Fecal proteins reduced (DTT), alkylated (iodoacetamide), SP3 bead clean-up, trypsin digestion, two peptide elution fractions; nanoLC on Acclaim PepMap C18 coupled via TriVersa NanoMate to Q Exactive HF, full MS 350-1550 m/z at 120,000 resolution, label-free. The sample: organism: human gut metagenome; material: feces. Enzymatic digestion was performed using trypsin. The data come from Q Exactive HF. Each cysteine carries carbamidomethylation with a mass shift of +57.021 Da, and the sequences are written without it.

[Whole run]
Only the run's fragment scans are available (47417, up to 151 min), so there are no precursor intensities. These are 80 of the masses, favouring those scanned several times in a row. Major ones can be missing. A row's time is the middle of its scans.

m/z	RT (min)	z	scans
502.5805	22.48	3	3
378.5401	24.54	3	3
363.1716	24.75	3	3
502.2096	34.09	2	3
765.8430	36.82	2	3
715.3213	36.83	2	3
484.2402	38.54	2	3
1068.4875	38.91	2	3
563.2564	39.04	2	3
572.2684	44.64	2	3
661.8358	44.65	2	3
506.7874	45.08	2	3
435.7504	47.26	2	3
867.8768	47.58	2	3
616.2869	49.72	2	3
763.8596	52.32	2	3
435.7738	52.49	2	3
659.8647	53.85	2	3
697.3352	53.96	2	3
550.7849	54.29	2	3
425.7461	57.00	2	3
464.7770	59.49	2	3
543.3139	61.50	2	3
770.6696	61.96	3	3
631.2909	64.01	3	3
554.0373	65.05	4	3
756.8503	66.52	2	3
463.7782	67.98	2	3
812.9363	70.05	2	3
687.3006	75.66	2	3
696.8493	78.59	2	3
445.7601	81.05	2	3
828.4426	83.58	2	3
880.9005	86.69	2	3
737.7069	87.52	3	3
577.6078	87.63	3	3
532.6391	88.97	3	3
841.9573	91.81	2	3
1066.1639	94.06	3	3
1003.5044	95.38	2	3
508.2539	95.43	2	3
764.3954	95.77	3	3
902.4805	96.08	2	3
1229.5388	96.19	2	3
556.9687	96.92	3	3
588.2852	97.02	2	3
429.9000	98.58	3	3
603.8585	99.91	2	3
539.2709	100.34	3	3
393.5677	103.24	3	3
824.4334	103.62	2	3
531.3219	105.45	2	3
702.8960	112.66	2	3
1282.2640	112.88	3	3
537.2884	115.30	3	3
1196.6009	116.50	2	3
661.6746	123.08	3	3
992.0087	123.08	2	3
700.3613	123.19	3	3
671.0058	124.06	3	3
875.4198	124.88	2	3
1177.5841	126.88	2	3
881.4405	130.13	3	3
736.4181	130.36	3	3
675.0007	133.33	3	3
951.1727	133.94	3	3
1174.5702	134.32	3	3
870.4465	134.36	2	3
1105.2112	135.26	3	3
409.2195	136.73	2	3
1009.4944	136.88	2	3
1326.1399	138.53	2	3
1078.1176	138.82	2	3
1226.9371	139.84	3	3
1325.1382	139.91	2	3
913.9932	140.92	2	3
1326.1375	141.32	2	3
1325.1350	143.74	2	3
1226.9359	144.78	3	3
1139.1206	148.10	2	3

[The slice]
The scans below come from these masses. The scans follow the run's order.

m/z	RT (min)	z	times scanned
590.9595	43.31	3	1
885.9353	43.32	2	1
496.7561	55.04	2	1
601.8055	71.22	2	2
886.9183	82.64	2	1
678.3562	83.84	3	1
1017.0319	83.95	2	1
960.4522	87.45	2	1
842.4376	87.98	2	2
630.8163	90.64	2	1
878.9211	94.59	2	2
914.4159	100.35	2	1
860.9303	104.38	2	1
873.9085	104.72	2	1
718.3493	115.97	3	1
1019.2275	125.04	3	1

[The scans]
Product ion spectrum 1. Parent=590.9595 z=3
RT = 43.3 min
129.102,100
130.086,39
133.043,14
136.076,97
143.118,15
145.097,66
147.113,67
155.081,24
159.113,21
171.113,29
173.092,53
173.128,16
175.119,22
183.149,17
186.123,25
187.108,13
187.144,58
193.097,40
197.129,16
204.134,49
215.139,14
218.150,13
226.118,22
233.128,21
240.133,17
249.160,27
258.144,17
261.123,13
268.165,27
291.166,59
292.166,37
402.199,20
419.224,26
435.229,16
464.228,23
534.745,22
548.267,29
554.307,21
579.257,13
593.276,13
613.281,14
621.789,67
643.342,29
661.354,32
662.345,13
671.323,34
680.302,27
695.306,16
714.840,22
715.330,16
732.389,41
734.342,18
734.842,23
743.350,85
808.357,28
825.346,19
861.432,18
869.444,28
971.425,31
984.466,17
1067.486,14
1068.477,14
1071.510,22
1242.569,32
Annotation:
- y1-H2O+, 129.102
- y1-NH3+, 130.086
- int IG-CO, 143.118
- a2+, 145.097
- y1+, 147.113
- b2-H2O+, 155.081
- int IG, 171.113
- b2+, 173.092
- y2-H2O+, 186.123
- y2-NH3+, 187.108
- int TI-CO, 187.144
- int TI-H2O, 197.129
- y2+, 204.134
- int TI, 215.139
- int IGS-H2O, 240.133
- int IGS, 258.144
- b3-H2O+, 268.165
- y3+, 291.166
- y4-NH3+, 402.199
- y4+, 419.224
- y8++, 435.229
- y5+, 548.267
- y11++, 593.276
- y12-NH3++, 613.281
- y12++, 621.789
- y6-H2O+, 643.342
- y6+, 661.354
- y13++, 671.323
- y14++, 714.840
- y7+, 732.389
- y15-H2O++, 734.342
- y15-NH3++, 734.842
- y15++, 743.350
- y8+, 869.444
- y9+, 984.466
- y10+, 1071.510
- y12+, 1242.569
Peptide call: ATIGSVGNSDHALEQSGK
How sure: 99%

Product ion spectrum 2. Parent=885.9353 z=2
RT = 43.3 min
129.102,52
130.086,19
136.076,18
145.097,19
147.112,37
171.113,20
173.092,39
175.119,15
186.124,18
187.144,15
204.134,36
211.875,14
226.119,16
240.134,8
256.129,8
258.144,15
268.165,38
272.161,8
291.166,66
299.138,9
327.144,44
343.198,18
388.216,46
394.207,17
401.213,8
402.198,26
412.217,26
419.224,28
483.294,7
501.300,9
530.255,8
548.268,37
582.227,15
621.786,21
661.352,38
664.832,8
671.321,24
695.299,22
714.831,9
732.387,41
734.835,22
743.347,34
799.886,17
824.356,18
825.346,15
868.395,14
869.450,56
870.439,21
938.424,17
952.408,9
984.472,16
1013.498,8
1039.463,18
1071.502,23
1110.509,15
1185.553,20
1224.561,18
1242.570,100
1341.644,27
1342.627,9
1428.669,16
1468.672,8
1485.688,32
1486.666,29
The same neutral mass as scan 1, at another charge and at about the same time. Recurring here: that scan's y8+, y9+, y10+, y12+, y12++, y13++, y14++ and y15++.
Annotation:
- y1-H2O+, 129.102
- y1-NH3+, 130.086
- a2+, 145.097
- y1+, 147.112
- int IG, 171.113
- b2+, 173.092
- y2-H2O+, 186.124
- y2+, 204.134
- int IGS-H2O, 240.134
- int IGS, 258.144
- b3-H2O+, 268.165
- int TIG, 272.161
- y3+, 291.166
- b4+, 343.198
- y4-H2O+, 401.213
- y4-NH3+, 402.198
- b5-H2O+, 412.217
- y4+, 419.224
- y5-H2O+, 530.255
- y5+, 548.268
- y12++, 621.786
- y6+, 661.352
- y13++, 671.321
- y14++, 714.831
- y7+, 732.387
- y15-NH3++, 734.835
- y15++, 743.347
- y16++, 799.886
- y8+, 869.450
- y9+, 984.472
- b11+, 1039.463
- y10+, 1071.502
- b12+, 1110.509
- y11+, 1185.553
- y12-H2O+, 1224.561
- y12+, 1242.570
- y13+, 1341.644
- y14+, 1428.669
- y15-NH3+, 1468.672
- y15+, 1485.688
Peptide call: ATIGSVGNSDHALEQSGK
How sure: 99%

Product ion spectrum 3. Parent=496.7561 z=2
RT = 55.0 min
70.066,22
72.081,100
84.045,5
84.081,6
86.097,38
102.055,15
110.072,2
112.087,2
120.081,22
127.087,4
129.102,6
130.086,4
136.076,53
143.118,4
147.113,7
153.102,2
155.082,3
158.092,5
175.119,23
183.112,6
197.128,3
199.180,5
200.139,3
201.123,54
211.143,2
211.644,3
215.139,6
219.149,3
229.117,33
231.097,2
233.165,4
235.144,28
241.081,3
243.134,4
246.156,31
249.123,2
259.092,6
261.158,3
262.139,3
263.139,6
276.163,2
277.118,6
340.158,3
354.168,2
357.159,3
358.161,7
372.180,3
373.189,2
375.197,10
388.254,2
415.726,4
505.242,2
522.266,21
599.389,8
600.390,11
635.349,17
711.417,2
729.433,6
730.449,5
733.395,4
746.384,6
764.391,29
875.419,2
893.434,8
Annotation:
- immonium V, 72.081
- immonium E-H2O, 84.045
- immonium L/I, 86.097
- immonium E, 102.055
- immonium R-NH3, 112.087
- immonium F, 120.081
- y1-NH3+, 158.092
- y1+, 175.119
- a2+, 201.123
- int EL-CO, 215.139
- b2+, 229.117
- int EE-CO, 231.097
- int LF-CO, 233.165
- int EE-H2O, 241.081
- int EL, 243.134
- y2+, 246.156
- int FE-CO, 249.123
- int EE, 259.092
- int LF, 261.158
- int FE, 277.118
- b3+, 358.161
- y3+, 375.197
- y4-NH3+, 505.242
- y4+, 522.266
- y5+, 635.349
- y6-H2O+, 746.384
- y6+, 764.391
- y7-H2O+, 875.419
- y7+, 893.434
Peptide call: VEELFEAR
How sure: 50%
Other possibilities: VEEIFEAR (50%)
I/L variants: identical fragment masses.

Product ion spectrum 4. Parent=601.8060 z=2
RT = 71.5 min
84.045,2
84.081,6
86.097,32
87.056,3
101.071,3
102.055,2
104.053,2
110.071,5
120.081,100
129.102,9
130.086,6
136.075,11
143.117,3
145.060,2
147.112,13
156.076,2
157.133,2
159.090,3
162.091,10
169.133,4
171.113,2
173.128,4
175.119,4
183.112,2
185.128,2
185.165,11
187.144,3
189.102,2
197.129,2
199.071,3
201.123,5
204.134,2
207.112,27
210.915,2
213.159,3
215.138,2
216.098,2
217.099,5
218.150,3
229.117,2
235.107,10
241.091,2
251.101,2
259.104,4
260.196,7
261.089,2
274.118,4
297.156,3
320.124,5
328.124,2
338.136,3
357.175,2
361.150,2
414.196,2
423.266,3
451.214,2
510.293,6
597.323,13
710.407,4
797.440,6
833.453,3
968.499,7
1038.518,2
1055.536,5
Annotation:
- immonium K-NH3, 84.081
- immonium L/I, 86.097
- immonium N, 87.056
- immonium F, 120.081
- y1-H2O+, 129.102
- y1-NH3+, 130.086
- immonium Y, 136.075
- int SG, 145.060
- y1+, 147.112
- int SI-CO, 173.128
- int SI-H2O, 183.112
- int SI, 201.123
- a2+, 207.112
- b2-H2O+, 217.099
- b2+, 235.107
- int SGN-H2O, 241.091
- int SY, 251.101
- int SGN, 259.104
- y2+, 260.196
- b3-H2O+, 274.118
- int SSY-H2O, 320.124
- int SSY, 338.136
- y4+, 510.293
- y5+, 597.323
- y6+, 710.407
- y7+, 797.440
- y9+, 968.499
- y10-NH3+, 1038.518
- y10+, 1055.536
Peptide call: FSGNSISSYIK
How sure: 99%

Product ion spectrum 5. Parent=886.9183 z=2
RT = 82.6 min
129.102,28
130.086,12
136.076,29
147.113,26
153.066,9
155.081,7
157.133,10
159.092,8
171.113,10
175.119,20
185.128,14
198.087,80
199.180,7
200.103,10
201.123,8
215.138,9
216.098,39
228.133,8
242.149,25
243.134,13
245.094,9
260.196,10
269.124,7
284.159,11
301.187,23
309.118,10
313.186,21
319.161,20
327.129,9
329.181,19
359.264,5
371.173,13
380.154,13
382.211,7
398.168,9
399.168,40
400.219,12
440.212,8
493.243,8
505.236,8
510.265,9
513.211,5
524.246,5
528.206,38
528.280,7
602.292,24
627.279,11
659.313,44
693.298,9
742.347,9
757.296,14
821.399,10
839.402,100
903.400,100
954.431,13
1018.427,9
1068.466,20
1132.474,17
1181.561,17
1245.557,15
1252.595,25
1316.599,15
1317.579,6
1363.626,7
Annotation:
- y1-H2O+, 129.102
- y1-NH3+, 130.086
- y1+, 147.113
- immonium W, 159.092
- b3-H2O+, 198.087
- b3+, 216.098
- a4+, 301.187
- int ALQ, 313.186
- y3+, 319.161
- int NDP, 327.129
- b4+, 329.181
- int PM(ox)GP, 399.168
- int SALQ, 400.219
- b5-NH3+, 440.212
- y4+, 505.236
- b6-H2O+, 510.265
- b6+, 528.280
- y5+, 602.292
- y6+, 659.313
- y7-CH4SO+, 742.347
- y8-CH4SO+, 839.402
- y8+, 903.400
- y9-CH4SO+, 954.431
- y9+, 1018.427
- y10+, 1132.474
- y11-CH4SO+, 1181.561
- y11+, 1245.557
- y12-CH4SO+, 1252.595
- y12+, 1316.599
Peptide call: GSALQALNDPM(ox)GPWGDK
How sure: 99%

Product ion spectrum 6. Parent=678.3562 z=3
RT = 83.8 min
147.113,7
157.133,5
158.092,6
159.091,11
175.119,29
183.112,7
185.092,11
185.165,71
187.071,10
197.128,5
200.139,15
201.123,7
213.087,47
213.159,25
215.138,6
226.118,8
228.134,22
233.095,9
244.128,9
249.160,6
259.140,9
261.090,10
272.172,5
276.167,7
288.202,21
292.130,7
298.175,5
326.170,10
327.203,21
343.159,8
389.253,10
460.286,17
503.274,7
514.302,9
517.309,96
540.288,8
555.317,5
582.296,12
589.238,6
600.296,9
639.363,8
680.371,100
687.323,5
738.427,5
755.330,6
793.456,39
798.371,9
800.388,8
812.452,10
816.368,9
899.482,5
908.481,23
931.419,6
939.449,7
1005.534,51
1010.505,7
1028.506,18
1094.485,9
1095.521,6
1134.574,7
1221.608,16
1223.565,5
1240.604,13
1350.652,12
Annotation:
- y1-NH3+, 158.092
- y1+, 175.119
- int PD-CO, 185.092
- a2+, 185.165
- int IT-H2O, 197.128
- int IN-CO, 200.139
- int PD, 213.087
- b2+, 213.159
- int IT, 215.138
- int IN, 228.134
- int DK, 244.128
- y2-NH3+, 259.140
- y2+, 276.167
- int YGA, 292.130
- int PDI, 326.170
- b3+, 327.203
- int NLD, 343.159
- y3+, 389.253
- y4+, 460.286
- y9++, 503.274
- y5+, 517.309
- b5+, 555.317
- y6+, 680.371
- y7+, 793.456
- b7+, 812.452
- b8+, 899.482
- y8+, 908.481
- y9+, 1005.534
- b9-H2O+, 1010.505
- y10+, 1134.574
- y11+, 1221.608
- b11-NH3+, 1223.565
- b11+, 1240.604
- y12+, 1350.652
Peptide call: VINLDKESEPDIYGAITR
How sure: 99%

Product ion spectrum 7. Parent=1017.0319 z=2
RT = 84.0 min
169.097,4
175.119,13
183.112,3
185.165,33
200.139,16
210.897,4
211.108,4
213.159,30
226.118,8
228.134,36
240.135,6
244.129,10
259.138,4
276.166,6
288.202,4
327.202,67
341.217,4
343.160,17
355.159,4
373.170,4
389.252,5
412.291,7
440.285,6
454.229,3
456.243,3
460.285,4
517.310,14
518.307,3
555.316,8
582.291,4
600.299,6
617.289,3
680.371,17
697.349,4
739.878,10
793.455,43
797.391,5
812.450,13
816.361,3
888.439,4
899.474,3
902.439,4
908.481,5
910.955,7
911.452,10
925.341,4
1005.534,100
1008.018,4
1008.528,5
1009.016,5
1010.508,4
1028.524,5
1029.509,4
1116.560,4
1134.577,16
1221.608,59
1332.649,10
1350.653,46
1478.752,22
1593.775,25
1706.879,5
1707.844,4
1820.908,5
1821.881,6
The same neutral mass as scan 6, at another charge and at about the same time. Recurring here: that scan's y5+, y6+, y7+, y8+, y9+, y10+, y11+ and y12+.
Annotation:
- y1+, 175.119
- a2+, 185.165
- int IN-CO, 200.139
- b2+, 213.159
- int IN, 228.134
- int DK, 244.129
- y2-NH3+, 259.138
- y2+, 276.166
- b3+, 327.202
- int INL, 341.217
- int NLD, 343.160
- int DKE-H2O, 355.159
- int DKE, 373.170
- y3+, 389.252
- a4+, 412.291
- b4+, 440.285
- int INLD, 456.243
- y4+, 460.285
- y5+, 517.310
- b5+, 555.316
- int PDIYGA, 617.289
- y6+, 680.371
- y13++, 739.878
- y7+, 793.455
- y14++, 797.391
- b7+, 812.450
- b8+, 899.474
- y16-NH3++, 902.439
- y8+, 908.481
- y16++, 910.955
- y16++ isotope, 911.452
- y9+, 1005.534
- parent-H2O++, 1008.018
- parent-H2O++ isotope, 1008.528
- b9-H2O+, 1010.508
- b9+, 1028.524
- y10-H2O+, 1116.560
- y10+, 1134.577
- y11+, 1221.608
- y12-H2O+, 1332.649
- y12+, 1350.653
- y13+, 1478.752
- y14+, 1593.775
- y16+, 1820.908
Peptide call: VINLDKESEPDIYGAITR
How sure: 99%

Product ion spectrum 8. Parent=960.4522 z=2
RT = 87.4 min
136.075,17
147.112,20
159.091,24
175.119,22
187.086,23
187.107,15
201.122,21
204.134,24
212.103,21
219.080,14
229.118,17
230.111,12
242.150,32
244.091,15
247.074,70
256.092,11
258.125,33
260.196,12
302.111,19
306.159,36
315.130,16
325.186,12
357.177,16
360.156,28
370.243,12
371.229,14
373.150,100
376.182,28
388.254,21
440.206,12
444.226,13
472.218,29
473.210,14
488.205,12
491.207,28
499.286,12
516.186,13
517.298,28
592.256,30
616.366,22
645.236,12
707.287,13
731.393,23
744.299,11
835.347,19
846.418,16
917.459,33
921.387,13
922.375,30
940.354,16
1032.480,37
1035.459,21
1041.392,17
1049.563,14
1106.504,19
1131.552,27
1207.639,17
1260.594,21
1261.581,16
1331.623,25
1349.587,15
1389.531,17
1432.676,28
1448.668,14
Annotation:
- y1+, 147.112
- a2+, 219.080
- b2+, 247.074
- y2+, 260.196
- int DIQ, 357.177
- b3+, 360.156
- y3-H2O+, 370.243
- y3-NH3+, 371.229
- y3+, 388.254
- y4-H2O+, 499.286
- y4+, 517.298
- y5+, 616.366
- y6+, 731.393
- y7+, 846.418
- y8+, 917.459
- y9+, 1032.480
- y10+, 1131.552
- y11+, 1260.594
- y12+, 1331.623
- y13+, 1432.676
Peptide call: MDIQTAEVDADDVEQLK
How sure: 99%

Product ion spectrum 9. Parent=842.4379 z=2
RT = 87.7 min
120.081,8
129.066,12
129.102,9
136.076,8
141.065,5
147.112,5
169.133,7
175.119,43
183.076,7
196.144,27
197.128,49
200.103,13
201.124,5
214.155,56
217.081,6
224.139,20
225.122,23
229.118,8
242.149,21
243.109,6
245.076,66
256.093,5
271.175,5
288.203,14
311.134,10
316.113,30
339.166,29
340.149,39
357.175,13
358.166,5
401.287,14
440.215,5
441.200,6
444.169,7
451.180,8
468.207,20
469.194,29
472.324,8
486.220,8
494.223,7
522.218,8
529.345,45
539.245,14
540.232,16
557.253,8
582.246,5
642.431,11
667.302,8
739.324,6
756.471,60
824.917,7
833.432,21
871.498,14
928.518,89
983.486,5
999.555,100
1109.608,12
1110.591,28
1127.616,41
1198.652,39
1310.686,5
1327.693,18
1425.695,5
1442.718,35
Annotation:
- int AG, 129.066
- y1+, 175.119
- int AQ, 200.103
- int LD-CO, 201.124
- a2+, 214.155
- int DE-CO, 217.081
- b2-H2O+, 224.139
- b2-NH3+, 225.122
- int LD, 229.118
- b2+, 242.149
- int DE, 245.076
- y2-NH3+, 271.175
- y2+, 288.203
- int DEA, 316.113
- b3-H2O+, 339.166
- b3-NH3+, 340.149
- b3+, 357.175
- y3+, 401.287
- int DEAQ, 444.169
- b4-H2O+, 468.207
- b4-NH3+, 469.194
- y4+, 472.324
- b4+, 486.220
- y5+, 529.345
- b5-H2O+, 539.245
- b5-NH3+, 540.232
- b5+, 557.253
- y6+, 642.431
- b6-H2O+, 667.302
- b7-NH3+, 739.324
- y7+, 756.471
- parent-H2O++, 833.432
- y8+, 871.498
- y9+, 928.518
- y10+, 999.555
- y11-H2O+, 1109.608
- y11-NH3+, 1110.591
- y11+, 1127.616
- y12+, 1198.652
- y13+, 1327.693
- y14-NH3+, 1425.695
- y14+, 1442.718
Peptide call: QLDEAQAGDNIGALLR
How sure: 99%

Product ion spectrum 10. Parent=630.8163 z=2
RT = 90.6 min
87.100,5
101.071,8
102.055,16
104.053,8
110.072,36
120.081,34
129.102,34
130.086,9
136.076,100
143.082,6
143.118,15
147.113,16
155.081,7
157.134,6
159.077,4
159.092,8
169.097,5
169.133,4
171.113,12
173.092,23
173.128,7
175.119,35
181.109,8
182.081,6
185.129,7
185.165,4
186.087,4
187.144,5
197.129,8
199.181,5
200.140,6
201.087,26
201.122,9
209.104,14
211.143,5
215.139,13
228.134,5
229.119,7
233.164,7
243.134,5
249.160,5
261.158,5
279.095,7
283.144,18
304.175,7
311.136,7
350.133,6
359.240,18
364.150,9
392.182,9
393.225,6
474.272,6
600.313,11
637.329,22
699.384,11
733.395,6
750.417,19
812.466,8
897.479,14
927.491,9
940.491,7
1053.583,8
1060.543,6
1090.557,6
Annotation:
- immonium E, 102.055
- immonium F, 120.081
- immonium Y, 136.076
- int IA-CO, 157.134
- a2+, 173.092
- y1+, 175.119
- int IA, 185.129
- b2+, 201.087
- int DI-CO, 201.122
- int DI, 229.119
- int FI-CO, 233.164
- int FI, 261.158
- int YD, 279.095
- int YF-CO, 283.144
- int YF, 311.136
- y3+, 359.240
- b3+, 364.150
- int IYD, 392.182
- y4+, 474.272
- y5+, 637.329
- y6-NH3+, 733.395
- y6+, 750.417
- y7+, 897.479
- y8+, 1060.543
Peptide call: AEYFIYDIAR
How sure: 99%
Further peaks fit a co-eluting peptide: VAYDLVYYVR [z=2] - b2+ 171.113, y4+ 600.313, y5+ 699.384, y6+ 812.466, y7+ 927.491, y8+ 1090.557

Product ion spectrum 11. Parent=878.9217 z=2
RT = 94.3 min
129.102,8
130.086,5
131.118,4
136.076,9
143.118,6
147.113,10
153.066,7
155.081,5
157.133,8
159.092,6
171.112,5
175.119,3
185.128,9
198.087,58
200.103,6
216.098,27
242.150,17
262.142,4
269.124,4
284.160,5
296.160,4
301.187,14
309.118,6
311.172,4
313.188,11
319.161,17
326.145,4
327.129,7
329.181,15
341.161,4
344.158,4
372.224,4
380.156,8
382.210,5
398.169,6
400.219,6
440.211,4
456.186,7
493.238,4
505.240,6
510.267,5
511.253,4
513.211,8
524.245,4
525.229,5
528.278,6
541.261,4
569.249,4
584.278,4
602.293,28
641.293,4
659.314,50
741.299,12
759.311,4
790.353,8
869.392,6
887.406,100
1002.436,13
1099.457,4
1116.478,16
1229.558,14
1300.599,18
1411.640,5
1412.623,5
Compared with scan 5, this peptide measures about 15.99 Da lighter. Shared peaks include scan 5's b3+, b4+, b6+, y1+, y3+, y4+, y5+ and y6+. Moved by the same mass: that scan's y8+ to 887.406, y9+ to 1002.436, y10+ to 1116.478, y11+ to 1229.558, y12+ to 1300.599.
Annotation:
- y1-H2O+, 129.102
- y1-NH3+, 130.086
- y1+, 147.113
- int GP, 155.081
- int AL-CO, 157.133
- immonium W, 159.092
- int AL, 185.128
- b3-H2O+, 198.087
- int QA, 200.103
- b3+, 216.098
- int LQ, 242.150
- y2+, 262.142
- a4+, 301.187
- b4-H2O+, 311.172
- int ALQ, 313.188
- y3+, 319.161
- int NDP, 327.129
- b4+, 329.181
- int GPW, 341.161
- int SALQ, 400.219
- b5-NH3+, 440.211
- int PWGD, 456.186
- y4+, 505.240
- b6-H2O+, 510.267
- b6-NH3+, 511.253
- b6+, 528.278
- int PMGPW, 569.249
- y5-H2O+, 584.278
- y5+, 602.293
- y6+, 659.314
- y7+, 790.353
- y8-H2O+, 869.392
- y8+, 887.406
- y9+, 1002.436
- y10-NH3+, 1099.457
- y10+, 1116.478
- y11+, 1229.558
- y12+, 1300.599
- y13-NH3+, 1411.640
Peptide call: GSALQALNDPMGPWGDK
How sure: 99%

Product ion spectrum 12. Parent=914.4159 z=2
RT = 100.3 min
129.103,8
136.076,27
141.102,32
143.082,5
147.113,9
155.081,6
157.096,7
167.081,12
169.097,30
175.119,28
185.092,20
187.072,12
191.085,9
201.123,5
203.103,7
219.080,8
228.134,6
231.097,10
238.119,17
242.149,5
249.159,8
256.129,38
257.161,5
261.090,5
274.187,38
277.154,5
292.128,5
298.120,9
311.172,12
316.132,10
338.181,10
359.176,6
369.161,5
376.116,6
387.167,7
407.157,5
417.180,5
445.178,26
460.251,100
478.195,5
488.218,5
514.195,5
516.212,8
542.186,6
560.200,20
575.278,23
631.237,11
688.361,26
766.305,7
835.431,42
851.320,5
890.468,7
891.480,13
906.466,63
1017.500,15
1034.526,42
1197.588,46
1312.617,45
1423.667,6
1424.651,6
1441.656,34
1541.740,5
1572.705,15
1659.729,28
Annotation:
- immonium Y, 136.076
- a2+, 141.102
- int PS-CO, 157.096
- int PS-H2O, 167.081
- b2+, 169.097
- y1+, 175.119
- int PS, 185.092
- int GE, 187.072
- int SM-CO, 191.085
- int SM, 219.080
- a3+, 228.134
- b3-H2O+, 238.119
- b3+, 256.129
- y2-NH3+, 257.161
- int ME, 261.090
- y2+, 274.187
- int YQ, 292.128
- int PSM-H2O, 298.120
- int PSM, 316.132
- a4+, 359.176
- b4-H2O+, 369.161
- int MED, 376.116
- b4+, 387.167
- int DYQ, 407.157
- int PSME, 445.178
- y4+, 460.251
- int DYQA, 478.195
- a5+, 488.218
- b5+, 516.212
- int PSMED, 560.200
- y5+, 575.278
- b6+, 631.237
- y6+, 688.361
- y7+, 835.431
- y8+, 906.466
- y9-NH3+, 1017.500
- y9+, 1034.526
- y10+, 1197.588
- y11+, 1312.617
- y12+, 1441.656
- y13+, 1572.705
- y14+, 1659.729
Peptide call: APSMEDYQAFLDGEVR
How sure: 99%

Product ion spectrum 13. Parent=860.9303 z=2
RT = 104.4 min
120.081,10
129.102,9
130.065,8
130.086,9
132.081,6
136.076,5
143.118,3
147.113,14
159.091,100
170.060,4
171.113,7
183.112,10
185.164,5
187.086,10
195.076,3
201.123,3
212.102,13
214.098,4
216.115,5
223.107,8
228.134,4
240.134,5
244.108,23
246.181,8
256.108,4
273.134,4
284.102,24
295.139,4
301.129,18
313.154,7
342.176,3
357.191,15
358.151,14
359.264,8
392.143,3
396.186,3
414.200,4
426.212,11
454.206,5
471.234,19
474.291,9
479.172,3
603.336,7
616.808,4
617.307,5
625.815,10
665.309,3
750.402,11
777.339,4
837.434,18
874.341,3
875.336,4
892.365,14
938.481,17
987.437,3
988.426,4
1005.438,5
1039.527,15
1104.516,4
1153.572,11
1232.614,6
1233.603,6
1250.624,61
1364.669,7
Annotation:
- immonium F, 120.081
- y1-H2O+, 129.102
- y1-NH3+, 130.086
- a2+, 143.118
- y1+, 147.113
- immonium W, 159.091
- b2+, 171.113
- int NP, 212.102
- int GW, 244.108
- y2+, 246.181
- int WN-CO, 273.134
- int WN, 301.129
- b3+, 357.191
- int GWN, 358.151
- y3+, 359.264
- int FED, 392.143
- int PNTT, 414.200
- b4-NH3+, 454.206
- b4+, 471.234
- y4+, 474.291
- y5+, 603.336
- y11-H2O++, 616.808
- y11-NH3++, 617.307
- y11++, 625.815
- b6-NH3+, 665.309
- y6+, 750.402
- y7+, 837.434
- y8+, 938.481
- y9+, 1039.527
- y10+, 1153.572
- y11-H2O+, 1232.614
- y11-NH3+, 1233.603
- y11+, 1250.624
- y12+, 1364.669
Peptide call: LGWNPNTTSFEDLVK
How sure: 99%

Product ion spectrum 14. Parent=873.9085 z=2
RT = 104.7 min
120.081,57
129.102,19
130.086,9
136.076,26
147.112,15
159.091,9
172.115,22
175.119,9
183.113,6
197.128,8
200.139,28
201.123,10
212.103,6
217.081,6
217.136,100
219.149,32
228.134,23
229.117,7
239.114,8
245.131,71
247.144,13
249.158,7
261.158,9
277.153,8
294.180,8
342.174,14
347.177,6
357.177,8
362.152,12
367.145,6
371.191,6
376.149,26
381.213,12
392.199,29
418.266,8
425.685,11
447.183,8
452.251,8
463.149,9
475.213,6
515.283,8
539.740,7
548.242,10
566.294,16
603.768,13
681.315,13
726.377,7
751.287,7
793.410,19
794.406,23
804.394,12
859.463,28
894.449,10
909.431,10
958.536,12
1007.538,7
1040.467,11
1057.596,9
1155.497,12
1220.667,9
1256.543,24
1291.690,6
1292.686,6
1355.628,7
Annotation:
- immonium F, 120.081
- y1-H2O+, 129.102
- y1-NH3+, 130.086
- y1+, 147.112
- int VT-H2O, 183.113
- int VT, 201.123
- int TD, 217.081
- a2+, 217.136
- int FV-CO, 219.149
- int DI, 229.117
- b2+, 245.131
- int FV, 247.144
- int IF, 261.158
- y2-NH3+, 277.153
- y2+, 294.180
- y3+, 381.213
- b3+, 392.199
- y4+, 452.251
- int TDMD, 463.149
- y5+, 566.294
- y6+, 681.315
- y7+, 794.406
- y8+, 909.431
- y9+, 1040.467
- y10+, 1155.497
- y11+, 1256.543
Peptide call: MIFVTDMDIDNASFK
How sure: 99%

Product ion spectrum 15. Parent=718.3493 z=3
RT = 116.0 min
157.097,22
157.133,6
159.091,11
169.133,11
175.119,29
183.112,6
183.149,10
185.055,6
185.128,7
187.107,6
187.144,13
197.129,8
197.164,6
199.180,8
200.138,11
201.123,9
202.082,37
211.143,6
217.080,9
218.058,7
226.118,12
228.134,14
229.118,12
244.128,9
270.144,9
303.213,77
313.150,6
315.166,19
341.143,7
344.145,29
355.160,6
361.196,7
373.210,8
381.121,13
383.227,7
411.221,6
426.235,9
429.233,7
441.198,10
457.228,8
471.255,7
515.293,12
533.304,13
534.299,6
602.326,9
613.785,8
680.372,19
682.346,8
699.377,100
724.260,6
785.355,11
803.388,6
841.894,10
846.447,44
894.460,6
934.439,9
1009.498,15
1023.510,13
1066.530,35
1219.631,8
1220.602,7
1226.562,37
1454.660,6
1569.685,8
Annotation:
- b2+, 157.097
- y1+, 175.119
- int VS, 187.107
- int NL-CO, 200.138
- int LD-CO, 201.123
- int SN, 202.082
- int CG, 218.058
- b3-H2O+, 226.118
- int NL, 228.134
- int LD, 229.118
- b3+, 244.128
- y2+, 303.213
- int SNL, 315.166
- b4-NH3+, 341.143
- int LDD, 344.145
- int CGY, 381.121
- int LLDD, 457.228
- b5+, 471.255
- y4+, 515.293
- y5+, 602.326
- y10++, 613.785
- b7-NH3+, 682.346
- y13++, 785.355
- y14++, 841.894
- y7+, 846.447
- y9+, 1066.530
- y10+, 1226.562
- b13+, 1454.660
- y13+, 1569.685
Peptide call: GVSNLLDDICGYFPSPDKR
How sure: 99%

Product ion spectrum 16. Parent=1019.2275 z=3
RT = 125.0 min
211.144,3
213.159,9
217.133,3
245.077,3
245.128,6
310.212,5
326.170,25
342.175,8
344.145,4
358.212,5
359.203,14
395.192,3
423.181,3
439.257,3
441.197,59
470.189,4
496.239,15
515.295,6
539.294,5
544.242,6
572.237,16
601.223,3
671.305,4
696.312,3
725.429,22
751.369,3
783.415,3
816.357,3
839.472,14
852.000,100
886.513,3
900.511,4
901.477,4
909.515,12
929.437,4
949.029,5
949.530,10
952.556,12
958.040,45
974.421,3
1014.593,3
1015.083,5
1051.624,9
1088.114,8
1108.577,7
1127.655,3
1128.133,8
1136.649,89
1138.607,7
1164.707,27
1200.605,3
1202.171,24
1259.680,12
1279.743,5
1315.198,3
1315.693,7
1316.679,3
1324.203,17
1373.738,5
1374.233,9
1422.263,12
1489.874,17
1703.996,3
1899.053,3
Annotation:
- int LP, 211.144
- b2+, 213.159
- int ED, 245.077
- y2-NH3+, 245.128
- b3+, 310.212
- int PVE, 326.170
- y3-NH3+, 342.175
- int VED, 344.145
- int PFL, 358.212
- y3+, 359.203
- int LPVE, 439.257
- int PVED, 441.197
- y5+, 515.295
- int PVEDM, 572.237
- y7+, 725.429
- y8+, 839.472
- y16++, 852.000
- y17-H2O++, 900.511
- y17++, 909.515
- y18-H2O++, 949.029
- y18-NH3++, 949.530
- y9+, 952.556
- y18++, 958.040
- y19++, 1014.593
- y10+, 1051.624
- y20++, 1088.114
- y21-NH3++, 1128.133
- y21++, 1136.649
- y11+, 1164.707
- y22++, 1202.171
- y23++, 1259.680
- y12+, 1279.743
- y24-H2O++, 1315.198
- y24-NH3++, 1315.693
- y24++, 1324.203
- y25++, 1373.738
- y25++ isotope, 1374.233
- y26++, 1422.263
- y14+, 1489.874
Peptide call: VLPVEDMPFLPN(deam)GRPLDIVLNPLGVPSR
How sure: 99%

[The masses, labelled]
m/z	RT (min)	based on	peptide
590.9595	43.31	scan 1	ATIGSVGNSDHALEQSGK
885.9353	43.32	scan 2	ATIGSVGNSDHALEQSGK
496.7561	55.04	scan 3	VEELFEAR (I or L uncertain)
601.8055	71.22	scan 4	FSGNSISSYIK
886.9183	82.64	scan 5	GSALQALNDPM(ox)GPWGDK
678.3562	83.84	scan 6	VINLDKESEPDIYGAITR
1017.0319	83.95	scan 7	VINLDKESEPDIYGAITR
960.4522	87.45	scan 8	MDIQTAEVDADDVEQLK
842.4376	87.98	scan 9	QLDEAQAGDNIGALLR
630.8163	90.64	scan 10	AEYFIYDIAR
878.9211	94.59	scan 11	GSALQALNDPMGPWGDK
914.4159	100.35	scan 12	APSMEDYQAFLDGEVR
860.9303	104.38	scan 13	LGWNPNTTSFEDLVK
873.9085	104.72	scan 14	MIFVTDMDIDNASFK
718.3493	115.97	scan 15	GVSNLLDDICGYFPSPDKR
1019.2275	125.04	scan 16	VLPVEDMPFLPN(deam)GRPLDIVLNPLGVPSR